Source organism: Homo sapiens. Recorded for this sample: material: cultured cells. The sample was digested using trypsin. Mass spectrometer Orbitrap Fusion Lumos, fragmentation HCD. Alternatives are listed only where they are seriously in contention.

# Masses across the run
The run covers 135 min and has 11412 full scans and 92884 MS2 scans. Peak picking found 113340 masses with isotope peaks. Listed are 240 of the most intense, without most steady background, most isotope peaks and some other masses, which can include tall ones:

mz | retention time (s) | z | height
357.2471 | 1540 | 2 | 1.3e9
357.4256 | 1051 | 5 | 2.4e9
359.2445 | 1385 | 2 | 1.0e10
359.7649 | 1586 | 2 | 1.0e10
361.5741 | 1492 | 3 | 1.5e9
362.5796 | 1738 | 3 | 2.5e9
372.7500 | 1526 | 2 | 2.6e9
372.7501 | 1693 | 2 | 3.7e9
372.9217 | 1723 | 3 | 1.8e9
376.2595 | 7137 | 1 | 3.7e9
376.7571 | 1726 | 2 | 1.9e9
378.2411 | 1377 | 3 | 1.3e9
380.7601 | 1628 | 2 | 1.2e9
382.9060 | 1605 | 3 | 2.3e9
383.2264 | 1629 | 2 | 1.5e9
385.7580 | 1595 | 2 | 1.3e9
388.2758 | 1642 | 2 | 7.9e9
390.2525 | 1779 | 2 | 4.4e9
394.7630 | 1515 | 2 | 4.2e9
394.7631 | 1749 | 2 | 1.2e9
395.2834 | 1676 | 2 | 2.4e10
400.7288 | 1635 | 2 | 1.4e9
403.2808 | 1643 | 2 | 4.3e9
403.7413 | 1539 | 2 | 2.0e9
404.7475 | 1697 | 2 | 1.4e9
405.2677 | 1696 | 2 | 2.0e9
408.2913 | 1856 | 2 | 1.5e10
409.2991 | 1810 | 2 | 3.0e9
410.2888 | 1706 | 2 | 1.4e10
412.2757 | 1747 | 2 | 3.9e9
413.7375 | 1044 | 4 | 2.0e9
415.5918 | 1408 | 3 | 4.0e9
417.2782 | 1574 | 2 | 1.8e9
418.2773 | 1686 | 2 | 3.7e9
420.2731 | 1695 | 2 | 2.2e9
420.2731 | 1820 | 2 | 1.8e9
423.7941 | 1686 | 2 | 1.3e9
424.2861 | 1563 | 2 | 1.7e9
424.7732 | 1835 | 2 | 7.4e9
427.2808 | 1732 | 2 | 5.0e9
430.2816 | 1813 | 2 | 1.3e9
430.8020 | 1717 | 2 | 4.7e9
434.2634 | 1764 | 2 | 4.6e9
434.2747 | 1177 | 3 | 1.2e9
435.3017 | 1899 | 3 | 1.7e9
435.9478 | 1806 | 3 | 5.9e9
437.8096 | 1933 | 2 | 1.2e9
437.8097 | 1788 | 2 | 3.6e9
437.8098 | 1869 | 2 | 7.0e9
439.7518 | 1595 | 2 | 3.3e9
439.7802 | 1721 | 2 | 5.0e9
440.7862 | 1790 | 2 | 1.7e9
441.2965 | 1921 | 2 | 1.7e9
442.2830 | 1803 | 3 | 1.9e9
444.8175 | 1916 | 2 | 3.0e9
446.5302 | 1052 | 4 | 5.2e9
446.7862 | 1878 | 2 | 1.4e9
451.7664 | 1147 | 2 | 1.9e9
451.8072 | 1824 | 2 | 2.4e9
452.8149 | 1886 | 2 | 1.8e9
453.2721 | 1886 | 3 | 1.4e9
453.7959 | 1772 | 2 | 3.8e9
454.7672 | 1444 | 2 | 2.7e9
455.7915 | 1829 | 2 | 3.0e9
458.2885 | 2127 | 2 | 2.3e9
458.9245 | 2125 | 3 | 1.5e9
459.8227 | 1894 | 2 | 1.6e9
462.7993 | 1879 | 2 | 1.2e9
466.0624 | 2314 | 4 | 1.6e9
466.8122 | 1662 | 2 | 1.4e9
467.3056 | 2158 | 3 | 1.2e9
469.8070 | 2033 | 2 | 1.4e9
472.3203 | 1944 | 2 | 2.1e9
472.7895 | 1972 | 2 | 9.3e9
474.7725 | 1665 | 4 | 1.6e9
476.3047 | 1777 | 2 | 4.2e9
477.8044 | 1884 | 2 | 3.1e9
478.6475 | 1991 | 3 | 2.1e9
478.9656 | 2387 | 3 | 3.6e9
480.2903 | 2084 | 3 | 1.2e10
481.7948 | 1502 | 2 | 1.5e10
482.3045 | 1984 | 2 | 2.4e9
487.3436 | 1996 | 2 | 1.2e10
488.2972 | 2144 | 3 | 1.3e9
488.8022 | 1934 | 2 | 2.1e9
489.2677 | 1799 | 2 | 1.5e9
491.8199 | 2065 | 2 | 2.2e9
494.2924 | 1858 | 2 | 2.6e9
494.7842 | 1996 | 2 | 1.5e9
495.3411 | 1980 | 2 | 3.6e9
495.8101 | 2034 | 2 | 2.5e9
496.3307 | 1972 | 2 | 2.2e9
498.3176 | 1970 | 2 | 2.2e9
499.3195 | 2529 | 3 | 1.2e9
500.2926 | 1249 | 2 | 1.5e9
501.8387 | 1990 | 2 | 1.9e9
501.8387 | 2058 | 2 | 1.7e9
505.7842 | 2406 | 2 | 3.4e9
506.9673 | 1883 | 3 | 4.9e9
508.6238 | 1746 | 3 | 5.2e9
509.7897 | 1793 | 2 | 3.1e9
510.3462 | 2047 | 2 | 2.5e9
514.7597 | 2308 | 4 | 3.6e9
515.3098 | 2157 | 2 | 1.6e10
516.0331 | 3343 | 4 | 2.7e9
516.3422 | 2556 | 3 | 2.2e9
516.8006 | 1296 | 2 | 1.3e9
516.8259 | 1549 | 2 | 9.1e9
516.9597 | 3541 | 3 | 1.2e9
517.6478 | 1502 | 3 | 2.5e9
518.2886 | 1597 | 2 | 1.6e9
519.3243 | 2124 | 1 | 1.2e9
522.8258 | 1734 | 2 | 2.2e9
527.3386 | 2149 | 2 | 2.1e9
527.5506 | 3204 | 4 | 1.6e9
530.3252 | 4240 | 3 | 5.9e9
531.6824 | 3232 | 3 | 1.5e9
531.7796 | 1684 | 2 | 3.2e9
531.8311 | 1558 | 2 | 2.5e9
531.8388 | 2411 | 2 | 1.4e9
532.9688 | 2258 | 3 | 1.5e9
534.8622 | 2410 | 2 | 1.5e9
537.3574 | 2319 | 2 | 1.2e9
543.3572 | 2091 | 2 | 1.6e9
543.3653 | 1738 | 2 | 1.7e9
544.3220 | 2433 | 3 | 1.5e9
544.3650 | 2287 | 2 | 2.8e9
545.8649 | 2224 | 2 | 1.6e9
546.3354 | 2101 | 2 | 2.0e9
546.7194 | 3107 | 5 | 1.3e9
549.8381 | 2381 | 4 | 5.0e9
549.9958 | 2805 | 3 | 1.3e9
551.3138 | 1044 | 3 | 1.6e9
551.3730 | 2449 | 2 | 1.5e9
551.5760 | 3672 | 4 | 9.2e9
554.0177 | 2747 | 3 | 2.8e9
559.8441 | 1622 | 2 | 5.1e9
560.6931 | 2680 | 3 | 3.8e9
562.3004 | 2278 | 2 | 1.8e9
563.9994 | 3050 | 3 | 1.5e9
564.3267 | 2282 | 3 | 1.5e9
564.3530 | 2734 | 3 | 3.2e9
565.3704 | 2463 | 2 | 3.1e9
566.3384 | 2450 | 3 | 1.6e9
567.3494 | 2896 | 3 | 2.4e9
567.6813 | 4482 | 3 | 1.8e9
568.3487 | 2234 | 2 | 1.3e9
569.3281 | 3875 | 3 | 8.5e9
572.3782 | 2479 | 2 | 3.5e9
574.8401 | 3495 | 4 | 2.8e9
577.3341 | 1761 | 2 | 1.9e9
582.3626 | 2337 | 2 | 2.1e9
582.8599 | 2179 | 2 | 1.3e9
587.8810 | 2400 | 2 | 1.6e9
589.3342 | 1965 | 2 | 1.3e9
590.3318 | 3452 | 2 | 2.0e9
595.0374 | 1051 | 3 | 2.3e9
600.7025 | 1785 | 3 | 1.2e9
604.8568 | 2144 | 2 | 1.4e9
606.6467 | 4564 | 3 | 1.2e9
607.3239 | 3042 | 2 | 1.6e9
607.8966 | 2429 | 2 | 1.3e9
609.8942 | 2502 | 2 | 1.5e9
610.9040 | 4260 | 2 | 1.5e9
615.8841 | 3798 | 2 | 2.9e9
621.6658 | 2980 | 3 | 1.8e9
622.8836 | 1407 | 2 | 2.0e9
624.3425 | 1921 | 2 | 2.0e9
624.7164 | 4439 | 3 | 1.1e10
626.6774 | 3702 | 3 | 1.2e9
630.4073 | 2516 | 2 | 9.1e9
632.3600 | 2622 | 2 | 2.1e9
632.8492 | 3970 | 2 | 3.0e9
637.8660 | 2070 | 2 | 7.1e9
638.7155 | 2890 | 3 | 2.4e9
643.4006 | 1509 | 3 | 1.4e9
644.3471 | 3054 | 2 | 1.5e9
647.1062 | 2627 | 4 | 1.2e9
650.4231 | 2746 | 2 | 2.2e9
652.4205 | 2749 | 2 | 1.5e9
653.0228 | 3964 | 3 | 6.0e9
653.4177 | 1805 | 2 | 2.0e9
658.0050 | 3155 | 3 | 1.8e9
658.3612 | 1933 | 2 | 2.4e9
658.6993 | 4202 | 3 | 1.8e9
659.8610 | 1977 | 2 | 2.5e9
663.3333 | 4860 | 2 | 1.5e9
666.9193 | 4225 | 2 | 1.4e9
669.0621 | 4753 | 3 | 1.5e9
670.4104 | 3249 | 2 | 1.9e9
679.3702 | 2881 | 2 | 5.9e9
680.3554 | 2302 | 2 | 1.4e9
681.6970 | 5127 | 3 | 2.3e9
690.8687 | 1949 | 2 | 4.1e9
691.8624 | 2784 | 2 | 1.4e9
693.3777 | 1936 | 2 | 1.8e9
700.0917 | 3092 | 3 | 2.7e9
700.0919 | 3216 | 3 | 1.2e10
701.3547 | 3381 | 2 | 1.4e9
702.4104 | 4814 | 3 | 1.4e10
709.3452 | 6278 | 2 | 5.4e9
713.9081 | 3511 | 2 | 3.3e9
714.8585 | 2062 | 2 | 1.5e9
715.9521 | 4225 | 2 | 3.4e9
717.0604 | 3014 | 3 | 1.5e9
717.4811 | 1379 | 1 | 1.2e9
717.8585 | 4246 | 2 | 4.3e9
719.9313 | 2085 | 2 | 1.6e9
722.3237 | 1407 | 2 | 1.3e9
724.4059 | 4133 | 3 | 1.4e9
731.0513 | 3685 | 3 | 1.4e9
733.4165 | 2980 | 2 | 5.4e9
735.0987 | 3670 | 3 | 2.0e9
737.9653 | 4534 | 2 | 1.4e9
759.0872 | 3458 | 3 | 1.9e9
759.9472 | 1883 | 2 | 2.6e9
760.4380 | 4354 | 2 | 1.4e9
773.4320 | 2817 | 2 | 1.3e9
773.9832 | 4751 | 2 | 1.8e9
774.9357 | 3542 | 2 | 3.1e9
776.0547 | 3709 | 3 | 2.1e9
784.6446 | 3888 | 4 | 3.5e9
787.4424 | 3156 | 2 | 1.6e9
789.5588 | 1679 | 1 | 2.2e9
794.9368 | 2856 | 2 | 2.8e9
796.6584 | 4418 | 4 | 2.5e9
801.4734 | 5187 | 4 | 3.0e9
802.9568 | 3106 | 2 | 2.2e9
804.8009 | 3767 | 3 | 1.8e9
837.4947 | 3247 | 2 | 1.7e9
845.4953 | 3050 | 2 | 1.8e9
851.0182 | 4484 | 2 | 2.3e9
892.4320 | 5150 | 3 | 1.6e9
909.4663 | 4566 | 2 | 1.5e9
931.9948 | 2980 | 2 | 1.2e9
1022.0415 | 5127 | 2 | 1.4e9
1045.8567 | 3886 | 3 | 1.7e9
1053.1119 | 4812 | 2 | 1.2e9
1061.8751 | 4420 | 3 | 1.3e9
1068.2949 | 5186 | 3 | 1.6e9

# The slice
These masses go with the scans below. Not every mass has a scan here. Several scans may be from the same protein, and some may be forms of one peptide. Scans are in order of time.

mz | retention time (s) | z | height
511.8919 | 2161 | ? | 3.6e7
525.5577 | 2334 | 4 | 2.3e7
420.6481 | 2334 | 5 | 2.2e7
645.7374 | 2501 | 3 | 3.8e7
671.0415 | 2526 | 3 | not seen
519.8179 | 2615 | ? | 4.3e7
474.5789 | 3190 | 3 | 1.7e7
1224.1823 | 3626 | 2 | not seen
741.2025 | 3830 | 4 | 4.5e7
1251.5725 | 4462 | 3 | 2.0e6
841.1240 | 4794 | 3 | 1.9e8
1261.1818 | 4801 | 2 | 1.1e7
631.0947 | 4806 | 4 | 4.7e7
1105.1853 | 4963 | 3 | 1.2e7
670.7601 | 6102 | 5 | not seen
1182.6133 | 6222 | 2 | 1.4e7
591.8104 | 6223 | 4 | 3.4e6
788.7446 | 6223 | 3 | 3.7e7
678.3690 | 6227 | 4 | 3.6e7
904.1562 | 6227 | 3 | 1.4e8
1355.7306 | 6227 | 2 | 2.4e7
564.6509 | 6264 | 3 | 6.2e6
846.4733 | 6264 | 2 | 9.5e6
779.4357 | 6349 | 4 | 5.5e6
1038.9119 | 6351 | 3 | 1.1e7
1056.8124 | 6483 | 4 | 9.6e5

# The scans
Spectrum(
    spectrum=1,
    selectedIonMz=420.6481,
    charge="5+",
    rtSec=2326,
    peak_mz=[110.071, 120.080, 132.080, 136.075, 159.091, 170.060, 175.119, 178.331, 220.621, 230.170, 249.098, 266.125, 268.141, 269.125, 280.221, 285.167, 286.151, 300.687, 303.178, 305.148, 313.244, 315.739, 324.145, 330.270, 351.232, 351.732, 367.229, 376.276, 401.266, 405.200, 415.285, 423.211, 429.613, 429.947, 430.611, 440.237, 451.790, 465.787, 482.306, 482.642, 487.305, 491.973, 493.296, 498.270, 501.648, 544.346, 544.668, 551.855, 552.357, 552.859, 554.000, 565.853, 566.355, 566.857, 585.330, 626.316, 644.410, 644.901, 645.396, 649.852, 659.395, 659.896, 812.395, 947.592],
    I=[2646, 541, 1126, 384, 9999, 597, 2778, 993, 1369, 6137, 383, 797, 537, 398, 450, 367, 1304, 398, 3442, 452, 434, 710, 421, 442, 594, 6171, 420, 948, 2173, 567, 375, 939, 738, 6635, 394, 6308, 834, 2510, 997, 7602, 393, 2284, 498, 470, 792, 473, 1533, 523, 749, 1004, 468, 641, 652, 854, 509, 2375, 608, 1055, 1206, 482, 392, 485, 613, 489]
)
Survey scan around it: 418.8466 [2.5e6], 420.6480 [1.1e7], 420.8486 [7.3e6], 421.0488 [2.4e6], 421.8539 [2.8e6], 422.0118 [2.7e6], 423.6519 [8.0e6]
Peaks accounted for:
175.119	y1 +R
303.178	y2 +Q
440.237	y3 +H
220.621	y3++
626.316	y4 +W
812.395	y5 +W
585.330	y6++ +K[TMT6plex]
649.852	y7++ +E
351.732	b2++ +[TMT6plex]-K[TMT6plex]D
401.266	b3++ +V
465.787	b4++ +E
644.410	b5++ +K[TMT6plex]
429.947	b5+++
491.973	b6+++ +W
554.000	b7+++ +W
285.167	y2-H2O
286.151	y2-NH3
423.211	y3-NH3
305.148	y4-NH3++
266.125	HQ internal
324.145	WH internal
487.305	EK[TMT6plex] internal
544.346	K[TMT6plex]W internal
110.071	Imm-H
159.091	Imm-W
230.170	cleaved tag
Putative IDs:
- [TMT6plex]-K[TMT6plex]DVEK[TMT6plex]WWHQR: 99%
From: Leucine--tRNA ligase, mitochondrial (LARS2, Q15031)

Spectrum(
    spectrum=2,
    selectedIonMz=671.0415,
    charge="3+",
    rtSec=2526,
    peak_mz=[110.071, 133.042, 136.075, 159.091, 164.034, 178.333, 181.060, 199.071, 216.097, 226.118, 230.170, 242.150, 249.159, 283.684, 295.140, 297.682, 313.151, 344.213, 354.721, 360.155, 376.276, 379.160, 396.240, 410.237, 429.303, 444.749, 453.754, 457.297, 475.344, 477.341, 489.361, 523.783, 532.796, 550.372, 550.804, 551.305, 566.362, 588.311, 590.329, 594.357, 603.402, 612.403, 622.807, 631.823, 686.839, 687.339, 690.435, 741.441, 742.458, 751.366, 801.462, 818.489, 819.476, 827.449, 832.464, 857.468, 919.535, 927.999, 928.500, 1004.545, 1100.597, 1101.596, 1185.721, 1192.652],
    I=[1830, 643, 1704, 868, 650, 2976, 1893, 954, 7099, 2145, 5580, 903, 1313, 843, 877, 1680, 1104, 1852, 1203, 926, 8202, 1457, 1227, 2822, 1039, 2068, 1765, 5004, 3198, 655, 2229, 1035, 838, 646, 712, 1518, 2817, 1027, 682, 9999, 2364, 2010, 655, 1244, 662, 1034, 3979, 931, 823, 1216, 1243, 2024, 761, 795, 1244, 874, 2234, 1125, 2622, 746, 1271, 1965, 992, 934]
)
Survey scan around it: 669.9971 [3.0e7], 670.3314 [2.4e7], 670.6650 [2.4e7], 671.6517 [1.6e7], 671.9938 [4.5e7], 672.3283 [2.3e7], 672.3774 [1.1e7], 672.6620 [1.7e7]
Peaks accounted for:
376.276	y1 +K[TMT6plex]
489.361	y2 +I
603.402	y3 +N
690.435	y4 +S
818.489	y5 +Q
919.535	y6 +T
1192.652	y8 +SW
344.213	b1 +[TMT6plex]-N
457.297	b2 +L
594.357	b3 +H
297.682	b3++
410.237	b5++ +PQ
453.754	b6++ +S
801.462	b5-H2O
444.749	b6-H2O++
588.311	b8-H2O++
429.303	a2
566.362	a3
216.097	QS internal
226.118	PQ internal
295.140	PQS-H2O internal
313.151	PQS internal
110.071	Imm-H
159.091	Imm-W
230.170	cleaved tag
Putative IDs:
- [TMT6plex]-NLHPQSWTQSNIK[TMT6plex]: 99%
From: Leucine--tRNA ligase, mitochondrial (LARS2, Q15031)

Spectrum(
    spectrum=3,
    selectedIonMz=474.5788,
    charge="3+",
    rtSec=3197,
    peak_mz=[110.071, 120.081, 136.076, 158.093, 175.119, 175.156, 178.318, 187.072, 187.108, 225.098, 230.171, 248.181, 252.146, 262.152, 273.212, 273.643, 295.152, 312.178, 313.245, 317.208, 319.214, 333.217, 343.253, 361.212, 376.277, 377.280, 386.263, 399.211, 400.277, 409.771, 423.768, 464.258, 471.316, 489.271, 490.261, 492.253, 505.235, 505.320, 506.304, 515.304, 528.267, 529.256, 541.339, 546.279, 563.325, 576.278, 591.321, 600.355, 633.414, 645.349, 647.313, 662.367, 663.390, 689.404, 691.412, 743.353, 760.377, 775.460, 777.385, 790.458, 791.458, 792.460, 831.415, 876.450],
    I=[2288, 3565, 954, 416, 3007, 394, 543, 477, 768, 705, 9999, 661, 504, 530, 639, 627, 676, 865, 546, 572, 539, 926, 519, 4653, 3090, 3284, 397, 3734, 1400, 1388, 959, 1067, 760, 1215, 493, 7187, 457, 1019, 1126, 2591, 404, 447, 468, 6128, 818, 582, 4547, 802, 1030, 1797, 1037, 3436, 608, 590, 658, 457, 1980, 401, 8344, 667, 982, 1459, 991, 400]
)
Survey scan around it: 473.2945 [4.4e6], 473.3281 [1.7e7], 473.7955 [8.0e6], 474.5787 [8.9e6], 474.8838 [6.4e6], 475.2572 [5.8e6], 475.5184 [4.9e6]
Peaks accounted for:
175.119	y1 +R
312.178	y2 +H
399.211	y3 +S
546.279	y4 +F
273.643	y4++
645.349	y5 +V
760.377	y6 +D
831.415	y7 +A
361.212	b1 +[TMT6plex]-M
492.253	b2 +M
591.321	b3 +V
777.385	b5 +AD
876.450	b6 +V
158.093	y1-NH3
295.152	y2-NH3
528.267	y4-H2O
529.256	y4-NH3
743.353	y6-NH3
333.217	a1
464.258	a2
563.325	a3
187.072	AD internal
225.098	SH internal
110.071	Imm-H
120.081	Imm-F
230.171	cleaved tag
Putative IDs:
- [TMT6plex]-MMVADVFSHR: 99%
From: Ubiquitin carboxyl-terminal hydrolase 11 (USP11, P51784)

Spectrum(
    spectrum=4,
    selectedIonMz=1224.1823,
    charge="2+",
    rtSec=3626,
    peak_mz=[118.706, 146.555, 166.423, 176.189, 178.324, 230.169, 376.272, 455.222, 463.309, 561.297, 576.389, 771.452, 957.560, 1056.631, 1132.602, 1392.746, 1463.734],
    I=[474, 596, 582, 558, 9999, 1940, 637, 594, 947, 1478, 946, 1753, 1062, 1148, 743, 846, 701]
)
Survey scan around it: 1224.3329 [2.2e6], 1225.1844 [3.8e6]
Peaks accounted for:
376.272	y1 +K[TMT6plex]
463.309	y2 +S
576.389	y3 +L
771.452	b5
957.560	b7 +SV
1056.631	b8 +V
1132.602	y8-NH3
230.169	cleaved tag
Putative IDs:
- AIK[TMT6plex]NDSVVAGGGAIEMELSK[TMT6plex]: 90%
From: T-complex protein 1 subunit eta (CCT7, Q99832)

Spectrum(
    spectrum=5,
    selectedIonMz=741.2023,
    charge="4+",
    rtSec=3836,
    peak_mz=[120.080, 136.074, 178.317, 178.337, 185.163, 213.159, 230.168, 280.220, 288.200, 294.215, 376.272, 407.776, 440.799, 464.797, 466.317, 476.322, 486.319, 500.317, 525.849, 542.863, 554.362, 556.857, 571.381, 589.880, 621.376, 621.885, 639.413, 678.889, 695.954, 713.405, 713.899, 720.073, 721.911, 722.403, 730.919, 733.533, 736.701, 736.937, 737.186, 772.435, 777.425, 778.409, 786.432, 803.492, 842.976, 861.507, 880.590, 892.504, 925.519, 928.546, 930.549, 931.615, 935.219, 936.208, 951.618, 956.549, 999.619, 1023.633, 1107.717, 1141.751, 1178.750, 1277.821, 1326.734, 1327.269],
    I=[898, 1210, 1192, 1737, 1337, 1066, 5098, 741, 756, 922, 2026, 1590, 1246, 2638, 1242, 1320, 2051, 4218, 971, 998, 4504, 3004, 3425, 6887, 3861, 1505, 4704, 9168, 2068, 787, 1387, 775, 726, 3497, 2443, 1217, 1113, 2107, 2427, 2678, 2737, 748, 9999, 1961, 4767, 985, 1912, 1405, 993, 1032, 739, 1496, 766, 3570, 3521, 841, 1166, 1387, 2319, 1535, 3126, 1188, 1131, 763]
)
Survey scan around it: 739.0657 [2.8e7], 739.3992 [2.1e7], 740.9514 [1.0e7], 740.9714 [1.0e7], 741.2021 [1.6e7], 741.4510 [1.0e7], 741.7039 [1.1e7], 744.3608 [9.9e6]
Peaks accounted for:
376.272	y1 +K[TMT6plex]
880.590	y3 +FK[TMT6plex]
440.799	y3++
951.618	y4 +A
476.322	y4++
525.849	y5++ +V
1107.717	y6 +G
554.362	y6++
1178.750	y7 +A
589.880	y7++
1277.821	y8 +V
639.413	y8++
695.954	y9++ +L
803.492	y11++ +SQ
294.215	b1++ +[TMT6plex]-K[TMT6plex]
407.776	b3++ +VQ
464.797	b5++ +GG
999.619	b6 +A
500.317	b6++
556.857	b7++ +L
621.376	b8++ +E
678.889	b9++ +D
722.403	b10++ +S
786.432	b11++ +Q
842.976	b12++ +L
892.504	b13++ +V
713.405	b10-H2O++
713.899	b10-NH3++
777.425	b11-H2O++
736.937	prec-NH3++++
185.163	LV-CO internal
213.159	LV internal
120.080	Imm-F
230.168	cleaved tag
737.186	prec-NH3++++ 13C
Putative IDs:
- [TMT6plex]-K[TMT6plex]VQGGALEDSQLVAGVAFK[TMT6plex]K[TMT6plex]: 99%
From: T-complex protein 1 subunit eta (CCT7, Q99832)

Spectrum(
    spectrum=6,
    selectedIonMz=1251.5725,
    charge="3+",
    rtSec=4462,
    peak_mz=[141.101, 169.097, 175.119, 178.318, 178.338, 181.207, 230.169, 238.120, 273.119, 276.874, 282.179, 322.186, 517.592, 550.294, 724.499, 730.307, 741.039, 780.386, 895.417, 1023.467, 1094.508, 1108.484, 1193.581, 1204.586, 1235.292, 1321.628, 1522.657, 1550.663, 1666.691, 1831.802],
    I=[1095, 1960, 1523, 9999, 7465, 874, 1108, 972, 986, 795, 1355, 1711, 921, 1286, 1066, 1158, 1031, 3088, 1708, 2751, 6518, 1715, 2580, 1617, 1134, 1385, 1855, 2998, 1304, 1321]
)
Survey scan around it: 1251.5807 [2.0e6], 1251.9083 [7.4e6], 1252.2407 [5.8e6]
Peaks accounted for:
175.119	y1 +R
322.186	y2 +F
550.294	y4 +EV
780.386	y6 +TE
895.417	y7 +D
1023.467	y8 +Q
1094.508	y9 +A
1193.581	y10 +V
1321.628	y11 +Q
1204.586	b12
1550.663	b15 +C[Carbamidomethyl]GE
1522.657	a15
141.101	PA-CO internal
169.097	PA internal
273.119	SGQ internal
282.179	PAL internal
Putative IDs:
- [Acetyl]-ASGQGPGPPRQEC[Carbamidomethyl]GEPALPSASEEQVAQDTEEVFR: 90%
From: Bcl-2 homologous antagonist/killer (BAK1, Q16611)

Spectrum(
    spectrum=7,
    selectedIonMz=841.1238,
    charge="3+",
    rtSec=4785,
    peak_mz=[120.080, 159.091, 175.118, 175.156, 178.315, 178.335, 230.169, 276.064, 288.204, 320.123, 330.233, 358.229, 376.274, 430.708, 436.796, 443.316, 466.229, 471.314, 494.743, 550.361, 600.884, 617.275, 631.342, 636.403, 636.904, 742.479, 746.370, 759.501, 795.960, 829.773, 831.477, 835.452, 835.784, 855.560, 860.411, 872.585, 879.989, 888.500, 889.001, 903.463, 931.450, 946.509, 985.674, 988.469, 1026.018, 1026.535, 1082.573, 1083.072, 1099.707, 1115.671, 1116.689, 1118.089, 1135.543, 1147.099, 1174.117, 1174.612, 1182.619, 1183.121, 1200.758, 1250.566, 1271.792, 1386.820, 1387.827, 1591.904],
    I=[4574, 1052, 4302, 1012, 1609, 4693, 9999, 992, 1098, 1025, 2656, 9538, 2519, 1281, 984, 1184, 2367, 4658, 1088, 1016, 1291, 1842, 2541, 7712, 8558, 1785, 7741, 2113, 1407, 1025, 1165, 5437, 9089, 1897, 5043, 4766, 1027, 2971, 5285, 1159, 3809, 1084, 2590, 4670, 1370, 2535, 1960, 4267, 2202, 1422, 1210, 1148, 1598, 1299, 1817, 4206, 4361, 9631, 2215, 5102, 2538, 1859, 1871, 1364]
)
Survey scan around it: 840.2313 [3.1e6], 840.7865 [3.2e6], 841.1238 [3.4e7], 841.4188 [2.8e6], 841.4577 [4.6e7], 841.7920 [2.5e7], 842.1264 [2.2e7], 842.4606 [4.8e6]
Peaks accounted for:
175.118	y1 +R
288.204	y2 +L
759.501	y4 +NK[TMT6plex]
872.585	y5 +L
436.796	y5++
985.674	y6 +I
1099.707	y7 +N
550.361	y7++
1200.758	y8 +T
600.884	y8++
1271.792	y9 +A
636.403	y9++
1386.820	y10 +D
795.960	y12++ +GF
831.477	y13++ +A
888.500	y14++ +N
1026.018	y16++ +C[Carbamidomethyl]D
1082.573	y17++ +L
358.229	b1 +[TMT6plex]-Q
471.314	b2 +L
631.342	b3 +C[Carbamidomethyl]
746.370	b4 +D
860.411	b5 +N
931.450	b6 +A
988.469	b7 +G
1135.543	b8 +F
1250.566	b9 +D
1174.117	b17++
742.479	y4-NH3
855.560	y5-NH3
879.989	y14-NH3++
330.233	a1
443.316	a2
835.452	prec-NH3+++
276.064	C[Carbamidomethyl]D internal
320.123	GFD internal
120.080	Imm-F
230.169	cleaved tag
636.904	y9++ 13C
835.784	prec-NH3+++ 13C
889.001	y14++ 13C
1083.072	y17++ 13C
1174.612	b17++ 13C
1387.827	y10 13C
Putative IDs:
- [TMT6plex]-QLC[Carbamidomethyl]DNAGFDATNILNK[TMT6plex]LR: 99%
From: T-complex protein 1 subunit eta (CCT7, Q99832)

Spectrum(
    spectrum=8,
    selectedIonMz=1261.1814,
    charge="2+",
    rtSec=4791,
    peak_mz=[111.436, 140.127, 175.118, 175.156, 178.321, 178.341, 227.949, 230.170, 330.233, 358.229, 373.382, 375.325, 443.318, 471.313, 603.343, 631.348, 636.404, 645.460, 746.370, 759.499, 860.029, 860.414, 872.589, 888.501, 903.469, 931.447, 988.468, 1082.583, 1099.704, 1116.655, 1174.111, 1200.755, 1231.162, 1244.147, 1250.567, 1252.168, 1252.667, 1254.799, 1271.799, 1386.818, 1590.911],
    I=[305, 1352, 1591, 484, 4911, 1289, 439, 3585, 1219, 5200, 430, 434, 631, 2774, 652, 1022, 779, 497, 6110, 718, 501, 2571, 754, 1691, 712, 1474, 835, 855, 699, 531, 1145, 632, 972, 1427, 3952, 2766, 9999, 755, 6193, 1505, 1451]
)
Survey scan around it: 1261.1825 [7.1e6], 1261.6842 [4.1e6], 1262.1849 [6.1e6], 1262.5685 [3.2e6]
The same neutral mass as scan 7, at another charge and at about the same time. Recurring here: that scan's y5, y7, y8, y9, y9++, y10, y14++ and y17++.
Peaks accounted for:
175.118	y1 +R
645.460	y3 +K[TMT6plex]L
759.499	y4 +N
872.589	y5 +L
1099.704	y7 +NI
1200.755	y8 +T
1271.799	y9 +A
636.404	y9++
1386.818	y10 +D
1590.911	y12 +GF
888.501	y14++ +NA
1082.583	y17++ +LC[Carbamidomethyl]D
358.229	b1 +[TMT6plex]-Q
471.313	b2 +L
631.348	b3 +C[Carbamidomethyl]
746.370	b4 +D
860.414	b5 +N
931.447	b6 +A
988.468	b7 +G
1250.567	b9 +FD
1174.111	b17++
330.233	a1
443.318	a2
603.343	a3
1252.168	prec-H2O++
1252.667	prec-NH3++
230.170	cleaved tag
Putative IDs:
- [TMT6plex]-QLC[Carbamidomethyl]DNAGFDATNILNK[TMT6plex]LR: 99%
From: T-complex protein 1 subunit eta (CCT7, Q99832)

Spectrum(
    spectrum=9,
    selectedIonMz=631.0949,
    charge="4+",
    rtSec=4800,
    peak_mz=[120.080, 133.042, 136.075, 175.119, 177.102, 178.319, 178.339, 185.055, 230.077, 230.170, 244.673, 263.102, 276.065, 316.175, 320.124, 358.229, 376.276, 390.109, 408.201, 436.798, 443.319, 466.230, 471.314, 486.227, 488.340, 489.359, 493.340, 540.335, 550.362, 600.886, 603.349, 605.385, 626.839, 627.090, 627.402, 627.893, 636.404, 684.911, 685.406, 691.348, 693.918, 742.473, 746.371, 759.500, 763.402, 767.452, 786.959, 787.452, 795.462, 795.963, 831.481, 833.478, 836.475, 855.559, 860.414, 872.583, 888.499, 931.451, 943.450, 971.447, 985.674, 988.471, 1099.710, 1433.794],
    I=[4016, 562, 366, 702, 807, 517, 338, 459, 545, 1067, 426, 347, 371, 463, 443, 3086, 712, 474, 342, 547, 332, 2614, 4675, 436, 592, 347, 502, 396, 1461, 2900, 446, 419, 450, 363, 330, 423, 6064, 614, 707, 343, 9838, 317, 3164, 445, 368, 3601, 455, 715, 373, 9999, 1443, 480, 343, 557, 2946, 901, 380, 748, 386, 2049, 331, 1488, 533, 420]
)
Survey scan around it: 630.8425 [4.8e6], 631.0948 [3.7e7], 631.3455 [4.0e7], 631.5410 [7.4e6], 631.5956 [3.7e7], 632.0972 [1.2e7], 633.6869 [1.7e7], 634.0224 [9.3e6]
Same neutral mass as scan 7, in a different charge state and at about the same time. Shared peaks include scan 7's y6, y7, y7++, y8++, y9++, y12++, y13++ and y14++.
Peaks accounted for:
175.119	y1 +R
759.500	y4 +NK[TMT6plex]L
872.583	y5 +L
436.798	y5++
985.674	y6 +I
493.340	y6++
1099.710	y7 +N
550.362	y7++
600.886	y8++ +T
636.404	y9++ +A
693.918	y10++ +D
767.452	y11++ +F
795.963	y12++ +G
831.481	y13++ +A
888.499	y14++ +N
358.229	b1 +[TMT6plex]-Q
471.314	b2 +L
746.371	b4 +C[Carbamidomethyl]D
860.414	b5 +N
931.451	b6 +A
988.471	b7 +G
742.473	y4-NH3
855.559	y5-NH3
627.402	y9-H2O++
627.893	y9-NH3++
684.911	y10-H2O++
685.406	y10-NH3++
786.959	y12-H2O++
787.452	y12-NH3++
971.447	b7-NH3
443.319	a2
603.349	a3
626.839	prec-NH3++++
230.077	DN internal
263.102	FD internal
276.065	C[Carbamidomethyl]D internal
320.124	GFD internal
390.109	C[Carbamidomethyl]DN internal
120.080	Imm-F
133.042	Imm-C(cam)
230.170	cleaved tag
627.090	prec-NH3++++ 13C
Putative IDs:
- [TMT6plex]-QLC[Carbamidomethyl]DNAGFDATNILNK[TMT6plex]LR: 99%
From: T-complex protein 1 subunit eta (CCT7, Q99832)

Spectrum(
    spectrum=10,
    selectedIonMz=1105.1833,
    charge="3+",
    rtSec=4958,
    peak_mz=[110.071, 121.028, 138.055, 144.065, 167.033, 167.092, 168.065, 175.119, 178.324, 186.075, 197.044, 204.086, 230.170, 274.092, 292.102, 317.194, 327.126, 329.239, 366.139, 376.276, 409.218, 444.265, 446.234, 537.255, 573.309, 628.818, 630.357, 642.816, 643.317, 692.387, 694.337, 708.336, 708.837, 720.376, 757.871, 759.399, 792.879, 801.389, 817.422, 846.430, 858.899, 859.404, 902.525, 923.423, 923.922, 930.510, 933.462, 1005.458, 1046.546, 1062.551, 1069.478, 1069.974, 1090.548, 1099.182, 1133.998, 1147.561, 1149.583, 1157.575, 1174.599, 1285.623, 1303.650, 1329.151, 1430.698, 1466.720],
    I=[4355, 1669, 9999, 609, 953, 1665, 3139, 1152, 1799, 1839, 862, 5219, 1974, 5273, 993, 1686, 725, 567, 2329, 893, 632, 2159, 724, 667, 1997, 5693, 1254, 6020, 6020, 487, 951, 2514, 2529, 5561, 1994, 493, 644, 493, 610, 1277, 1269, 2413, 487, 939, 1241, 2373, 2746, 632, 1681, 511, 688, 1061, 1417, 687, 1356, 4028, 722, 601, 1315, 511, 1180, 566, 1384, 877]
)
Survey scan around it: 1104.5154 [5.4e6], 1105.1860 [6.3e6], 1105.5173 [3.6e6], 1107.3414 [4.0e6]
Peaks accounted for: no ion series assigned
Putative IDs: no reliable match
Some peaks fit a peptide that may have been co-isolated: [TMT6plex]-VDEFPLC[Carbamidomethyl]GHMVSDEYEQLSSEALEAAR (3+, m/z 1104.52): y1 175.119, y3 317.194, b2 444.265, y4 446.234, b3 573.309, y6 630.357, b4 720.376, y7 759.399, y8 846.430, b6 930.510, y9 933.462, y10 1046.546, b7 1090.548, b8 1147.561, y11 1174.599, y12 1303.650, y13 1466.720

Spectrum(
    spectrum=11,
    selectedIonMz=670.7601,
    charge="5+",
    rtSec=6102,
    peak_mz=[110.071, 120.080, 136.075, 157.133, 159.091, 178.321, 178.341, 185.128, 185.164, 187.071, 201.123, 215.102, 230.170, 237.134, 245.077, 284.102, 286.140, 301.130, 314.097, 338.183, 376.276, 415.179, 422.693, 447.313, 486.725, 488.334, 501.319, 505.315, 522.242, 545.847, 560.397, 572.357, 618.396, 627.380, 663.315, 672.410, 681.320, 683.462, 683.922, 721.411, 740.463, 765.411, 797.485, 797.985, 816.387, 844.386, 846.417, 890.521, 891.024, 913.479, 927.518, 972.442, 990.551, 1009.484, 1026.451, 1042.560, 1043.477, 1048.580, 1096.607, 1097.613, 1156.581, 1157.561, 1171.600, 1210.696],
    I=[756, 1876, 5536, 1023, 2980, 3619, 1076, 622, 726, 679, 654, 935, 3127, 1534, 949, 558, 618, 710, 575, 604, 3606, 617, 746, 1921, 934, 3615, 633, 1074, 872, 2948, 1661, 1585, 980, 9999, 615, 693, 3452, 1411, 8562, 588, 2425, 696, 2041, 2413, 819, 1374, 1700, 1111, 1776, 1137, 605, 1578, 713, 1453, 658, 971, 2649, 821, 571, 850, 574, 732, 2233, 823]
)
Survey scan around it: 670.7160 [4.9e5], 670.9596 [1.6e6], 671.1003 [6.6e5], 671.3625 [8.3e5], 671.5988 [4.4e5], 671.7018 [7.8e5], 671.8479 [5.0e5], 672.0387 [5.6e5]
Peaks accounted for:
376.276	y1 +K[TMT6plex]
505.315	y2 +E
618.396	y3 +L
488.334	y4++ +K[TMT6plex]
545.847	y5++ +D
627.380	y6++ +Y
683.922	y7++ +L
740.463	y8++ +I
797.485	y9++ +N
890.521	y10++ +W
1097.613	y14++
237.134	b2 +VH
338.183	b3 +T
681.320	b6 +VED
844.386	b7 +Y
422.693	b7++
972.442	b8 +Q
486.725	b8++
1043.477	b9 +A
522.242	b9++
663.315	b6-H2O
1026.451	b9-NH3
816.387	a7
157.133	AI-CO internal
185.128	AI internal
187.071	DA internal
201.123	TV internal
215.102	VD internal
245.077	ED internal
286.140	VDA internal
301.130	WN internal
415.179	VDAE internal
110.071	Imm-H
136.075	Imm-Y
159.091	Imm-W
230.170	cleaved tag
797.985	y9++ 13C
891.024	y10++ 13C
Putative IDs:
- VHTVEDYQAIVDAEWNILYDK[TMT6plex]LEK[TMT6plex]: 99%
From: T-complex protein 1 subunit eta (CCT7, Q99832)

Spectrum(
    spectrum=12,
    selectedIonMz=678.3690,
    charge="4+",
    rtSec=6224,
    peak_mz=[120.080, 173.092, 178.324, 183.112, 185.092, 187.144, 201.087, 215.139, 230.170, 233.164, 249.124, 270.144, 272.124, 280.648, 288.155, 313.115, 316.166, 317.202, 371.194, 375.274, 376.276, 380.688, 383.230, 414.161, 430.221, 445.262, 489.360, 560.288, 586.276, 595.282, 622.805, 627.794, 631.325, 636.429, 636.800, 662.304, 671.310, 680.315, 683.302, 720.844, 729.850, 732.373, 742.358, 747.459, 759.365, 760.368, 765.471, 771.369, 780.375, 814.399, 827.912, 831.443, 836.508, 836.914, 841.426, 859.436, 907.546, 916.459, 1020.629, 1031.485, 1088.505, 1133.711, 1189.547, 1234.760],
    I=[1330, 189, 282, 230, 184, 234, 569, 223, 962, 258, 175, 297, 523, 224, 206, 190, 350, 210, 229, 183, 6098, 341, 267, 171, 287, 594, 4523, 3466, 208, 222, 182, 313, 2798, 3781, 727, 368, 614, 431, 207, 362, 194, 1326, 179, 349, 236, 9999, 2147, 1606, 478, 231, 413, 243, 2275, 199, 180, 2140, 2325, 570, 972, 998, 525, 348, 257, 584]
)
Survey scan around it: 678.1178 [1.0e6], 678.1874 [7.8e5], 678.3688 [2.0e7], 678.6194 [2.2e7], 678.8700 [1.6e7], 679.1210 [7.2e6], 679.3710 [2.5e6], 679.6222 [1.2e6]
Peaks accounted for:
376.276	y1 +K[TMT6plex]
489.360	y2 +L
636.429	y3 +F
765.471	y4 +E
836.508	y5 +A
907.546	y6 +A
1020.629	y7 +L
1133.711	y8 +L
1234.760	y9 +T
317.202	b1 +[TMT6plex]-S
445.262	b2 +Q
560.288	b3 +D
631.325	b4 +A
760.368	b5 +E
859.436	b6 +V
916.459	b7 +G
1031.485	b8 +D
1088.505	b9 +G
1189.547	b10 +T
747.459	y4-H2O
742.358	b5-H2O
841.426	b6-H2O
732.373	a5
831.443	a6
173.092	AE-CO internal
187.144	TL-CO internal
201.087	AE internal
215.139	TL internal
270.144	TSV-H2O internal
272.124	VGD internal
288.155	TSV internal
120.080	Imm-F
230.170	cleaved tag
Putative IDs:
- [TMT6plex]-SQDAEVGDGTTSVTLLAAEFLK[TMT6plex]: 99%
From: T-complex protein 1 subunit eta (CCT7, Q99832)

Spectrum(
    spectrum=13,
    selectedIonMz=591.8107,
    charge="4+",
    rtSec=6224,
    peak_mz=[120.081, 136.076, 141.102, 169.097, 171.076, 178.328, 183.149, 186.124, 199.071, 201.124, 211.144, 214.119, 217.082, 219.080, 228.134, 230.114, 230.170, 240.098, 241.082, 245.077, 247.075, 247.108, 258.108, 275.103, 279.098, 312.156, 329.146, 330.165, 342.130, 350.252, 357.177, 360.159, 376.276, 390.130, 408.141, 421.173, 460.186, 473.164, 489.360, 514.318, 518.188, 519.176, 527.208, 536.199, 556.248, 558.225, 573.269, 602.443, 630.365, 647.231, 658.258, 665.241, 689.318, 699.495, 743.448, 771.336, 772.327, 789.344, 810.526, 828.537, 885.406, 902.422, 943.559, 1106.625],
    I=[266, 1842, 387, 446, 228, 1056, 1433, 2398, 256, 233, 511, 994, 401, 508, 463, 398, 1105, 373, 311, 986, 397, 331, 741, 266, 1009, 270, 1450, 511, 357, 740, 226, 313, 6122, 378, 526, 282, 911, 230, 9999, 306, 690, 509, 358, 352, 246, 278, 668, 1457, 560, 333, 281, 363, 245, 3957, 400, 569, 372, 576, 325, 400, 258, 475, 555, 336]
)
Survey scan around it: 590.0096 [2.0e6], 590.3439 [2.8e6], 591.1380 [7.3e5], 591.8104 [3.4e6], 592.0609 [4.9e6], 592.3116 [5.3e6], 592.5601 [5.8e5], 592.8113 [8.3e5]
Peaks accounted for:
376.276	y1 +K[TMT6plex]
489.360	y2 +L
602.443	y3 +I
699.495	y4 +P
350.252	y4++
828.537	y5 +E
943.559	y6 +D
1106.625	y7 +Y
214.119	b2 +NV
329.146	b3 +D
460.186	b4 +M
573.269	b5 +L
789.344	b7 +SE
902.422	b8 +L
810.526	y5-H2O
556.248	b5-NH3
771.336	b7-H2O
885.406	b8-NH3
186.124	a2
183.149	PI-CO internal
199.071	SE-H2O internal
201.124	LS internal
211.144	PI internal
217.082	SE internal
219.080	DM-CO internal
228.134	VQ internal
230.114	QE-CO internal
240.098	QE-H2O internal
245.077	DE internal
247.075	DM internal
258.108	QE internal
279.098	YD internal
312.156	LSE-H2O internal
330.165	LSE internal
342.130	DEP internal
357.177	VQE internal
360.159	DML internal
390.130	EYD-H2O internal
408.141	EYD internal
421.173	QEY internal
536.199	QEYD internal
136.076	Imm-Y
230.170	cleaved tag
Putative IDs:
- NVDMLSELVQEYDEPILK[TMT6plex]: 99%
From: Nucleosome assembly protein 1-like 4 (NAP1L4, Q99733)

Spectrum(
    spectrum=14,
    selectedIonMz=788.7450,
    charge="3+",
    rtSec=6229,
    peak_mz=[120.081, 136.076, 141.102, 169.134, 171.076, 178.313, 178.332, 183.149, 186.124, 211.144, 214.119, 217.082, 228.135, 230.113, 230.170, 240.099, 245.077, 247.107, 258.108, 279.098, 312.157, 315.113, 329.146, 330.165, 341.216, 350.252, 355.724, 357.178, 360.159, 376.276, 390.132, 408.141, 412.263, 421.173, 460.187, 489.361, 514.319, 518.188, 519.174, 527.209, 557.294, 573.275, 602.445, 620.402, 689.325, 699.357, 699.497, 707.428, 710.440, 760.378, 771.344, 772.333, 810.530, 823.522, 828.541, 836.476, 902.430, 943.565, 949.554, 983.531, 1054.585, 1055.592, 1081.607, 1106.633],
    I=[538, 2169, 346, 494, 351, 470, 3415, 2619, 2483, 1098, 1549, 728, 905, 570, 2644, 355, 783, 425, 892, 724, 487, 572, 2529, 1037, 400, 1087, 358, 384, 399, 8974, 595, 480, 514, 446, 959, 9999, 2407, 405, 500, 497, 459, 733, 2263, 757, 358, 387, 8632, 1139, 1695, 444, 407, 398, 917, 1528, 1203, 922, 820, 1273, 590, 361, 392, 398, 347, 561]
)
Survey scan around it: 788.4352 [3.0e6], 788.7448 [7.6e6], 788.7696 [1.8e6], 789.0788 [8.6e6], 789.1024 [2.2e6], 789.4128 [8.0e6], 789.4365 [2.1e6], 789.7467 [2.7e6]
Same neutral mass as scan 13, in a different charge state and at about the same time. Recurring here: scan 13's y1, y2, y3, y4, y4++, y5, y6 and y7.
Peaks accounted for:
376.276	y1 +K[TMT6plex]
489.361	y2 +L
602.445	y3 +I
699.497	y4 +P
350.252	y4++
828.541	y5 +E
943.565	y6 +D
1106.633	y7 +Y
214.119	b2 +NV
329.146	b3 +D
460.187	b4 +M
573.275	b5 +L
902.430	b8 +SEL
810.530	y5-H2O
186.124	a2
183.149	PI-CO internal
211.144	PI internal
217.082	SE internal
228.135	VQ internal
230.113	QE-CO internal
240.099	QE-H2O internal
245.077	DE internal
258.108	QE internal
279.098	YD internal
312.157	LSE-H2O internal
330.165	LSE internal
357.178	VQE internal
360.159	DML internal
390.132	EYD-H2O internal
408.141	EYD internal
421.173	QEY internal
136.076	Imm-Y
230.170	cleaved tag
Putative IDs:
- NVDMLSELVQEYDEPILK[TMT6plex]: 99%
From: Nucleosome assembly protein 1-like 4 (NAP1L4, Q99733)

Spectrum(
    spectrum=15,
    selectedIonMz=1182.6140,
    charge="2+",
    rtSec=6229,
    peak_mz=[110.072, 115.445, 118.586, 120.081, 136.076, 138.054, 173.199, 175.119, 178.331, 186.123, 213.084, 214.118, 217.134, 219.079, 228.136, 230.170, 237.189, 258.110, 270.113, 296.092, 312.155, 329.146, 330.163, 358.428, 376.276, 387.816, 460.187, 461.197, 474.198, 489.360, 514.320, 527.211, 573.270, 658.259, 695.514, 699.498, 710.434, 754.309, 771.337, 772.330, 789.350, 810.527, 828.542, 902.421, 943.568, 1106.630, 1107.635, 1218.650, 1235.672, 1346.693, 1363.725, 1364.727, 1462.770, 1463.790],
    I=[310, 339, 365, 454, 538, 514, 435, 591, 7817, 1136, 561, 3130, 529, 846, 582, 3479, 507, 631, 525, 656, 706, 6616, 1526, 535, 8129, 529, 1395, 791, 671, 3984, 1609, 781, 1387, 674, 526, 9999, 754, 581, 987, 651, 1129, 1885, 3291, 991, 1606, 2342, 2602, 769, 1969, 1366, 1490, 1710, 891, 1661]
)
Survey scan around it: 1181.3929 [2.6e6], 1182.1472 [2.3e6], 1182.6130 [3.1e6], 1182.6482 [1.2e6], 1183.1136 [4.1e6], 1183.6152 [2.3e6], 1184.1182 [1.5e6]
The same neutral mass as scan 13, in a different charge state and at about the same time. Shared peaks include that scan's b7, b8, y1, y2, y4, y5, y6 and y7.
Peaks accounted for:
376.276	y1 +K[TMT6plex]
489.360	y2 +L
699.498	y4 +PI
828.542	y5 +E
943.568	y6 +D
1106.630	y7 +Y
1235.672	y8 +E
1363.725	y9 +Q
214.118	b2 +NV
329.146	b3 +D
460.187	b4 +M
573.270	b5 +L
789.350	b7 +SE
902.421	b8 +L
810.527	y5-H2O
1218.650	y8-NH3
1346.693	y9-NH3
771.337	b7-H2O
186.123	a2
228.136	VQ internal
258.110	QE internal
312.155	LSE-H2O internal
330.163	LSE internal
136.076	Imm-Y
230.170	cleaved tag
1107.635	y7 13C
1364.727	y9 13C
Putative IDs:
- NVDMLSELVQEYDEPILK[TMT6plex]: 99%
From: Nucleosome assembly protein 1-like 4 (NAP1L4, Q99733)

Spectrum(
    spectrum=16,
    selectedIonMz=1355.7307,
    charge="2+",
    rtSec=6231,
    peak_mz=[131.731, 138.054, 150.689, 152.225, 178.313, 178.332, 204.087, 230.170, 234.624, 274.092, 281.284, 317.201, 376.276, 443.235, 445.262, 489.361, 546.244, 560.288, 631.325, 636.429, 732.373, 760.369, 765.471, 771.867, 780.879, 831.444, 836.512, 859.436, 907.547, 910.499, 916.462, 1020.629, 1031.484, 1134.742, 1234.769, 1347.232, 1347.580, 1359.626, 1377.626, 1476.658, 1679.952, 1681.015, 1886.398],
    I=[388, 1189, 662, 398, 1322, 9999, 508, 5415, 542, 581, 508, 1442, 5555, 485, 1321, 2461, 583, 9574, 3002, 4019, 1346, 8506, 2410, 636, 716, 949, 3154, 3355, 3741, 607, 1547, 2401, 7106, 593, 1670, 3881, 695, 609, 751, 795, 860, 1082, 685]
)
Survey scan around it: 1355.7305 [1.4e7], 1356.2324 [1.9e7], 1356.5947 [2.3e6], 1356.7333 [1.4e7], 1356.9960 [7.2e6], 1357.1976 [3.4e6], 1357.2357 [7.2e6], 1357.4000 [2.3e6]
Same neutral mass as scan 12, at another charge and at about the same time. Recurring here: that scan's y1, y2, y3, y4, y5, y6, y7 and y9.
Peaks accounted for:
376.276	y1 +K[TMT6plex]
489.361	y2 +L
636.429	y3 +F
765.471	y4 +E
836.512	y5 +A
907.547	y6 +A
1020.629	y7 +L
1234.769	y9 +TL
317.201	b1 +[TMT6plex]-S
445.262	b2 +Q
560.288	b3 +D
631.325	b4 +A
760.369	b5 +E
859.436	b6 +V
916.462	b7 +G
1031.484	b8 +D
1377.626	b12
1359.626	b12-H2O
732.373	a5
831.444	a6
230.170	cleaved tag
Putative IDs:
- [TMT6plex]-SQDAEVGDGTTSVTLLAAEFLK[TMT6plex]: 99%
From: T-complex protein 1 subunit eta (CCT7, Q99832)

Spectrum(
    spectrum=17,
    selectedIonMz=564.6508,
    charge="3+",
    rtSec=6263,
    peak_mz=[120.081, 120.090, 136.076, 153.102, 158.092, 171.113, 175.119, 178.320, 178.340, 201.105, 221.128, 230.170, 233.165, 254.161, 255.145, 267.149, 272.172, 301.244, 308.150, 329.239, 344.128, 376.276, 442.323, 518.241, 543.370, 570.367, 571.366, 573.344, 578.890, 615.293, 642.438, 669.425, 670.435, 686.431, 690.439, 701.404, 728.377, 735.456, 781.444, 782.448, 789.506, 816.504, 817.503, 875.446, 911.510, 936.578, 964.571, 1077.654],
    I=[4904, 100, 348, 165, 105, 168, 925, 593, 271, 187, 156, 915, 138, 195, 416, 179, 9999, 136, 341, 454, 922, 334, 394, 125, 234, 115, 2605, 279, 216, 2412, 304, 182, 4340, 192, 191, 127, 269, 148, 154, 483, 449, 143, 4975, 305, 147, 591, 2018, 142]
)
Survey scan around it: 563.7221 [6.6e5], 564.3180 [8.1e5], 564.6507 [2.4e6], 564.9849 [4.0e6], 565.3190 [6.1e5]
Peaks accounted for:
175.119	y1 +R
272.172	y2 +P
518.241	y4 +MD
615.293	y5 +P
308.150	y5++
728.377	y6 +I
875.446	y7 +F
329.239	b1 +[TMT6plex]-V
442.323	b2 +L
571.366	b3 +E
670.435	b4 +V
817.503	b5 +F
964.571	b6 +F
1077.654	b7 +I
158.092	y1-NH3
254.161	y2-H2O
255.145	y2-NH3
301.244	a1
543.370	a3
642.438	a4
789.506	a5
936.578	a6
344.128	PMD internal
120.081	Imm-F
230.170	cleaved tag
Putative IDs:
- [TMT6plex]-VLEVFFIPMDPR: 99%
From: Ubiquitin carboxyl-terminal hydrolase 11 (USP11, P51784)

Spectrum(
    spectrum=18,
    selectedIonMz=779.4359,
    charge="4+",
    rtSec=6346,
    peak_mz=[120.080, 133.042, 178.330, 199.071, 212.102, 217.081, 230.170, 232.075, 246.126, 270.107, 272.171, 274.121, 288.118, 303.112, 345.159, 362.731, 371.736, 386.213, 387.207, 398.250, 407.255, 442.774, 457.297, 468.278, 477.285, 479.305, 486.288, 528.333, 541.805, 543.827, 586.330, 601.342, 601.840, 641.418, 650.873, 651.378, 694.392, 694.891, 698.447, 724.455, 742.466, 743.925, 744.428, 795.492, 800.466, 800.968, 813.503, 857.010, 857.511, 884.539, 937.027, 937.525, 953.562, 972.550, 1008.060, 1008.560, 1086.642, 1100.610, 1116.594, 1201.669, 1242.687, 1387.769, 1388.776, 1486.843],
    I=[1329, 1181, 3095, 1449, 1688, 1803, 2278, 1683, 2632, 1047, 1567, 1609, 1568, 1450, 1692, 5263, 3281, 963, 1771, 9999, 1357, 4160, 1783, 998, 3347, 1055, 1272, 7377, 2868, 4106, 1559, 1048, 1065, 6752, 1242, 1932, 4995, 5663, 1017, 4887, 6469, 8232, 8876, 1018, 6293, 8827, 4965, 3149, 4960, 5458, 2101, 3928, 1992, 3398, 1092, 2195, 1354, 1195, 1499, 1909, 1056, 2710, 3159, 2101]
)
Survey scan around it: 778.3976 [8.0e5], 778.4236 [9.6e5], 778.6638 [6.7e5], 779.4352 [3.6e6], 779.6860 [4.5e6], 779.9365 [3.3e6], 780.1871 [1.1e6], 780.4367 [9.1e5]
Peaks accounted for:
272.171	y2 +PR
386.213	y3 +N
479.305	y6++ +TIK[TMT6plex]
1086.642	y7 +E
543.827	y7++
1201.669	y8 +D
601.342	y8++
650.873	y9++ +V
1387.769	y10 +S
694.392	y10++
1486.843	y11 +V
743.925	y11++
800.466	y12++ +I
857.010	y13++ +L
937.027	y14++ +C[Carbamidomethyl]
972.550	y15++ +A
1008.060	y16++ +A
457.297	b2 +[TMT6plex]-IN
528.333	b3 +A
641.418	b4 +L
742.466	b5 +T
813.503	b6 +A
884.539	b7 +A
1100.610	b9 +SE
1242.687	b11 +AA
724.455	b5-H2O
795.492	b6-H2O
953.562	b8-H2O
199.071	SE-H2O internal
212.102	NP internal
217.081	SE internal
232.075	AC[Carbamidomethyl] internal
246.126	C[Carbamidomethyl]L-CO internal
270.107	ASE-H2O internal
274.121	C[Carbamidomethyl]L internal
288.118	ASE internal
303.112	AAC[Carbamidomethyl] internal
345.159	AC[Carbamidomethyl]L internal
387.207	C[Carbamidomethyl]LI internal
133.042	Imm-C(cam)
230.170	cleaved tag
601.840	y8++ 13C
651.378	y9++ 13C
694.891	y10++ 13C
744.428	y11++ 13C
800.968	y12++ 13C
857.511	y13++ 13C
937.525	y14++ 13C
1008.560	y16++ 13C
1388.776	y10 13C
Putative IDs:
- [TMT6plex]-INALTAASEAAC[Carbamidomethyl]LIVSVDETIK[TMT6plex]NPR: 99%
From: T-complex protein 1 subunit eta (CCT7, Q99832)

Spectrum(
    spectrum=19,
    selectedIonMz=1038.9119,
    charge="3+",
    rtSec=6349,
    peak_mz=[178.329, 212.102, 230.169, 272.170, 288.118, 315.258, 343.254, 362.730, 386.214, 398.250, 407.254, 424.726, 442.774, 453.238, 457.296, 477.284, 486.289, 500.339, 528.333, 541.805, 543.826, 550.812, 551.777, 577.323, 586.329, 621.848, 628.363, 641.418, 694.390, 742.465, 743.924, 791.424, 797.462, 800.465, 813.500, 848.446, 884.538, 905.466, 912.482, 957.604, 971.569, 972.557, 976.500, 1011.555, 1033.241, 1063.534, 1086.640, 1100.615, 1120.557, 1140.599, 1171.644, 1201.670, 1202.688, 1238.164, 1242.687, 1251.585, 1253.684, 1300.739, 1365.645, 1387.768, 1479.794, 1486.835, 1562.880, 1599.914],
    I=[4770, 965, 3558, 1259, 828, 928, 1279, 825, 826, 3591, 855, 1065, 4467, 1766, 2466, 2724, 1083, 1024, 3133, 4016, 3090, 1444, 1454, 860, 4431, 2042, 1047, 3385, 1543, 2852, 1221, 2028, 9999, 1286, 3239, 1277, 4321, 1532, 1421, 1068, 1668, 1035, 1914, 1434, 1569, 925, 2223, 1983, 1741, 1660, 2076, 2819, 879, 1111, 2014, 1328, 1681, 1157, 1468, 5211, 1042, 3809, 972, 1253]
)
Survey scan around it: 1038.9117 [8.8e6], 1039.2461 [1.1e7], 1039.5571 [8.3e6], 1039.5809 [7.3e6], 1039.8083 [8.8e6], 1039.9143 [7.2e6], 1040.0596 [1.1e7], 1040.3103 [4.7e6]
Same neutral mass as scan 18, at another charge and at about the same time. Recurring here: that scan's y7, y7++, y8, y10, y10++, y11, y11++ and y12++.
Peaks accounted for:
272.170	y2 +PR
386.214	y3 +N
957.604	y6 +TIK[TMT6plex]
1086.640	y7 +E
543.826	y7++
1201.670	y8 +D
1300.739	y9 +V
1387.768	y10 +S
694.390	y10++
1486.835	y11 +V
743.924	y11++
1599.914	y12 +I
800.465	y12++
343.254	b1 +[TMT6plex]-I
457.296	b2 +N
528.333	b3 +A
641.418	b4 +L
742.465	b5 +T
813.500	b6 +A
884.538	b7 +A
971.569	b8 +S
1100.615	b9 +E
1171.644	b10 +A
1242.687	b11 +A
315.258	a1
500.339	a3
1033.241	prec-NH3+++
212.102	NP internal
288.118	ASE internal
230.169	cleaved tag
Putative IDs:
- [TMT6plex]-INALTAASEAAC[Carbamidomethyl]LIVSVDETIK[TMT6plex]NPR: 99%
From: T-complex protein 1 subunit eta (CCT7, Q99832)

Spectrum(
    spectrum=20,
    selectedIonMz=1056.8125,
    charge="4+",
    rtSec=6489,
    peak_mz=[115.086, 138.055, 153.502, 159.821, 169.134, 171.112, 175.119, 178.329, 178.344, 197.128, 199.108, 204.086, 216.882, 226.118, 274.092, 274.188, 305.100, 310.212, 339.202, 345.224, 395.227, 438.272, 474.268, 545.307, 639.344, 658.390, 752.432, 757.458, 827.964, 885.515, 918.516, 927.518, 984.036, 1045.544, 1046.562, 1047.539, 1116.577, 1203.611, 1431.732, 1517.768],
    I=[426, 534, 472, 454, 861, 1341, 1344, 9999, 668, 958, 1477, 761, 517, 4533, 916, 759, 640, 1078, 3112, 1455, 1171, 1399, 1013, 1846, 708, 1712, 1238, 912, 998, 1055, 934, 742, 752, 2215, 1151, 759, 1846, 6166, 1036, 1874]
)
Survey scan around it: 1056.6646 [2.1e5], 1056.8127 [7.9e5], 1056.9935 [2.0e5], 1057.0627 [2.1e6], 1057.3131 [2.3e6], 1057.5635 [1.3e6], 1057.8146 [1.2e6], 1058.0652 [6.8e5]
Peaks accounted for:
175.119	y1 +R
274.188	y2 +V
345.224	y3 +A
474.268	y4 +E
545.307	y5 +A
658.390	y6 +I
757.458	y7 +V
885.515	y8 +Q
1045.544	y9 +C[Carbamidomethyl]
1116.577	y10 +A
1203.611	y11 +S
1517.768	y14 +SNI
305.100	b2 +[Acetyl]-MM
310.212	PVI internal
339.202	IPQ internal
395.227	PTPV internal
438.272	PQLV internal
639.344	PQLVSN internal
Putative IDs:
- [Acetyl]-MMPTPVILLK[TMT6plex]EGTDSSQGIPQLVSNISAC[Carbamidomethyl]QVIAEAVR: 90%
From: T-complex protein 1 subunit eta (CCT7, Q99832)

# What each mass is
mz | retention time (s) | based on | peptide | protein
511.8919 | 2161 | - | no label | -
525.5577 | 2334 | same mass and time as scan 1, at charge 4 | [TMT6plex]-K[TMT6plex]DVEK[TMT6plex]WWHQR | LARS2
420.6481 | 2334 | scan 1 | [TMT6plex]-K[TMT6plex]DVEK[TMT6plex]WWHQR | LARS2
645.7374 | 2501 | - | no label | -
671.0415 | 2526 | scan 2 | [TMT6plex]-NLHPQSWTQSNIK[TMT6plex] | LARS2
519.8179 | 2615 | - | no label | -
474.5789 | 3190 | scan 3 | [TMT6plex]-MMVADVFSHR | USP11
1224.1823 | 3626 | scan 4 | AIK[TMT6plex]NDSVVAGGGAIEMELSK[TMT6plex] | CCT7
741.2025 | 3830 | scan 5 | [TMT6plex]-K[TMT6plex]VQGGALEDSQLVAGVAFK[TMT6plex]K[TMT6plex] | CCT7
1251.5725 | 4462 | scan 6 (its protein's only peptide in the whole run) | [Acetyl]-ASGQGPGPPRQEC[Carbamidomethyl]GEPALPSASEEQVAQDTEEVFR | BAK1 (rests on one peptide)
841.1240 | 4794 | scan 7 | [TMT6plex]-QLC[Carbamidomethyl]DNAGFDATNILNK[TMT6plex]LR | CCT7
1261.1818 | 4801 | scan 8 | [TMT6plex]-QLC[Carbamidomethyl]DNAGFDATNILNK[TMT6plex]LR | CCT7
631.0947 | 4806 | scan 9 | [TMT6plex]-QLC[Carbamidomethyl]DNAGFDATNILNK[TMT6plex]LR | CCT7
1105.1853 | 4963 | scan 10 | no label | -
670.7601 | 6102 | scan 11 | VHTVEDYQAIVDAEWNILYDK[TMT6plex]LEK[TMT6plex] | CCT7
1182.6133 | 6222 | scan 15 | NVDMLSELVQEYDEPILK[TMT6plex] | NAP1L4
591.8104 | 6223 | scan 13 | NVDMLSELVQEYDEPILK[TMT6plex] | NAP1L4
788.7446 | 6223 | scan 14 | NVDMLSELVQEYDEPILK[TMT6plex] | NAP1L4
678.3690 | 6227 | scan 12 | [TMT6plex]-SQDAEVGDGTTSVTLLAAEFLK[TMT6plex] | CCT7
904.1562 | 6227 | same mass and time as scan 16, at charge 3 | [TMT6plex]-SQDAEVGDGTTSVTLLAAEFLK[TMT6plex] | CCT7
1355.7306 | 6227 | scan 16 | [TMT6plex]-SQDAEVGDGTTSVTLLAAEFLK[TMT6plex] | CCT7
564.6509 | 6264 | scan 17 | [TMT6plex]-VLEVFFIPMDPR | USP11
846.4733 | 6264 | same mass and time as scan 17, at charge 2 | [TMT6plex]-VLEVFFIPMDPR | USP11
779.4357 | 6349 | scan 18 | [TMT6plex]-INALTAASEAAC[Carbamidomethyl]LIVSVDETIK[TMT6plex]NPR | CCT7
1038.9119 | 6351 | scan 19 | [TMT6plex]-INALTAASEAAC[Carbamidomethyl]LIVSVDETIK[TMT6plex]NPR | CCT7
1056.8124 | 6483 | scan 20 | [Acetyl]-MMPTPVILLK[TMT6plex]EGTDSSQGIPQLVSNISAC[Carbamidomethyl]QVIAEAVR | CCT7

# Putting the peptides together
- Scans 1 and 2: 2 peptides of Leucine--tRNA ligase, mitochondrial (LARS2, Q15031). These scans cover residues 57-66 and 143-155 of its 903 residues.
- Scans 3 and 17: 2 peptides of Ubiquitin carboxyl-terminal hydrolase 11 (USP11, P51784). These scans cover residues 495-506 and 540-549 of its 963 residues.
- Scans 4, 5, 7, 8, 9, 11, 12, 16, 18, 19 and 20: 7 peptides of T-complex protein 1 subunit eta (CCT7, Q99832). These scans cover residues 1-37, 85-106, 199-218, 257-280, 399-418, 448-465 and 500-524 of its 543 residues.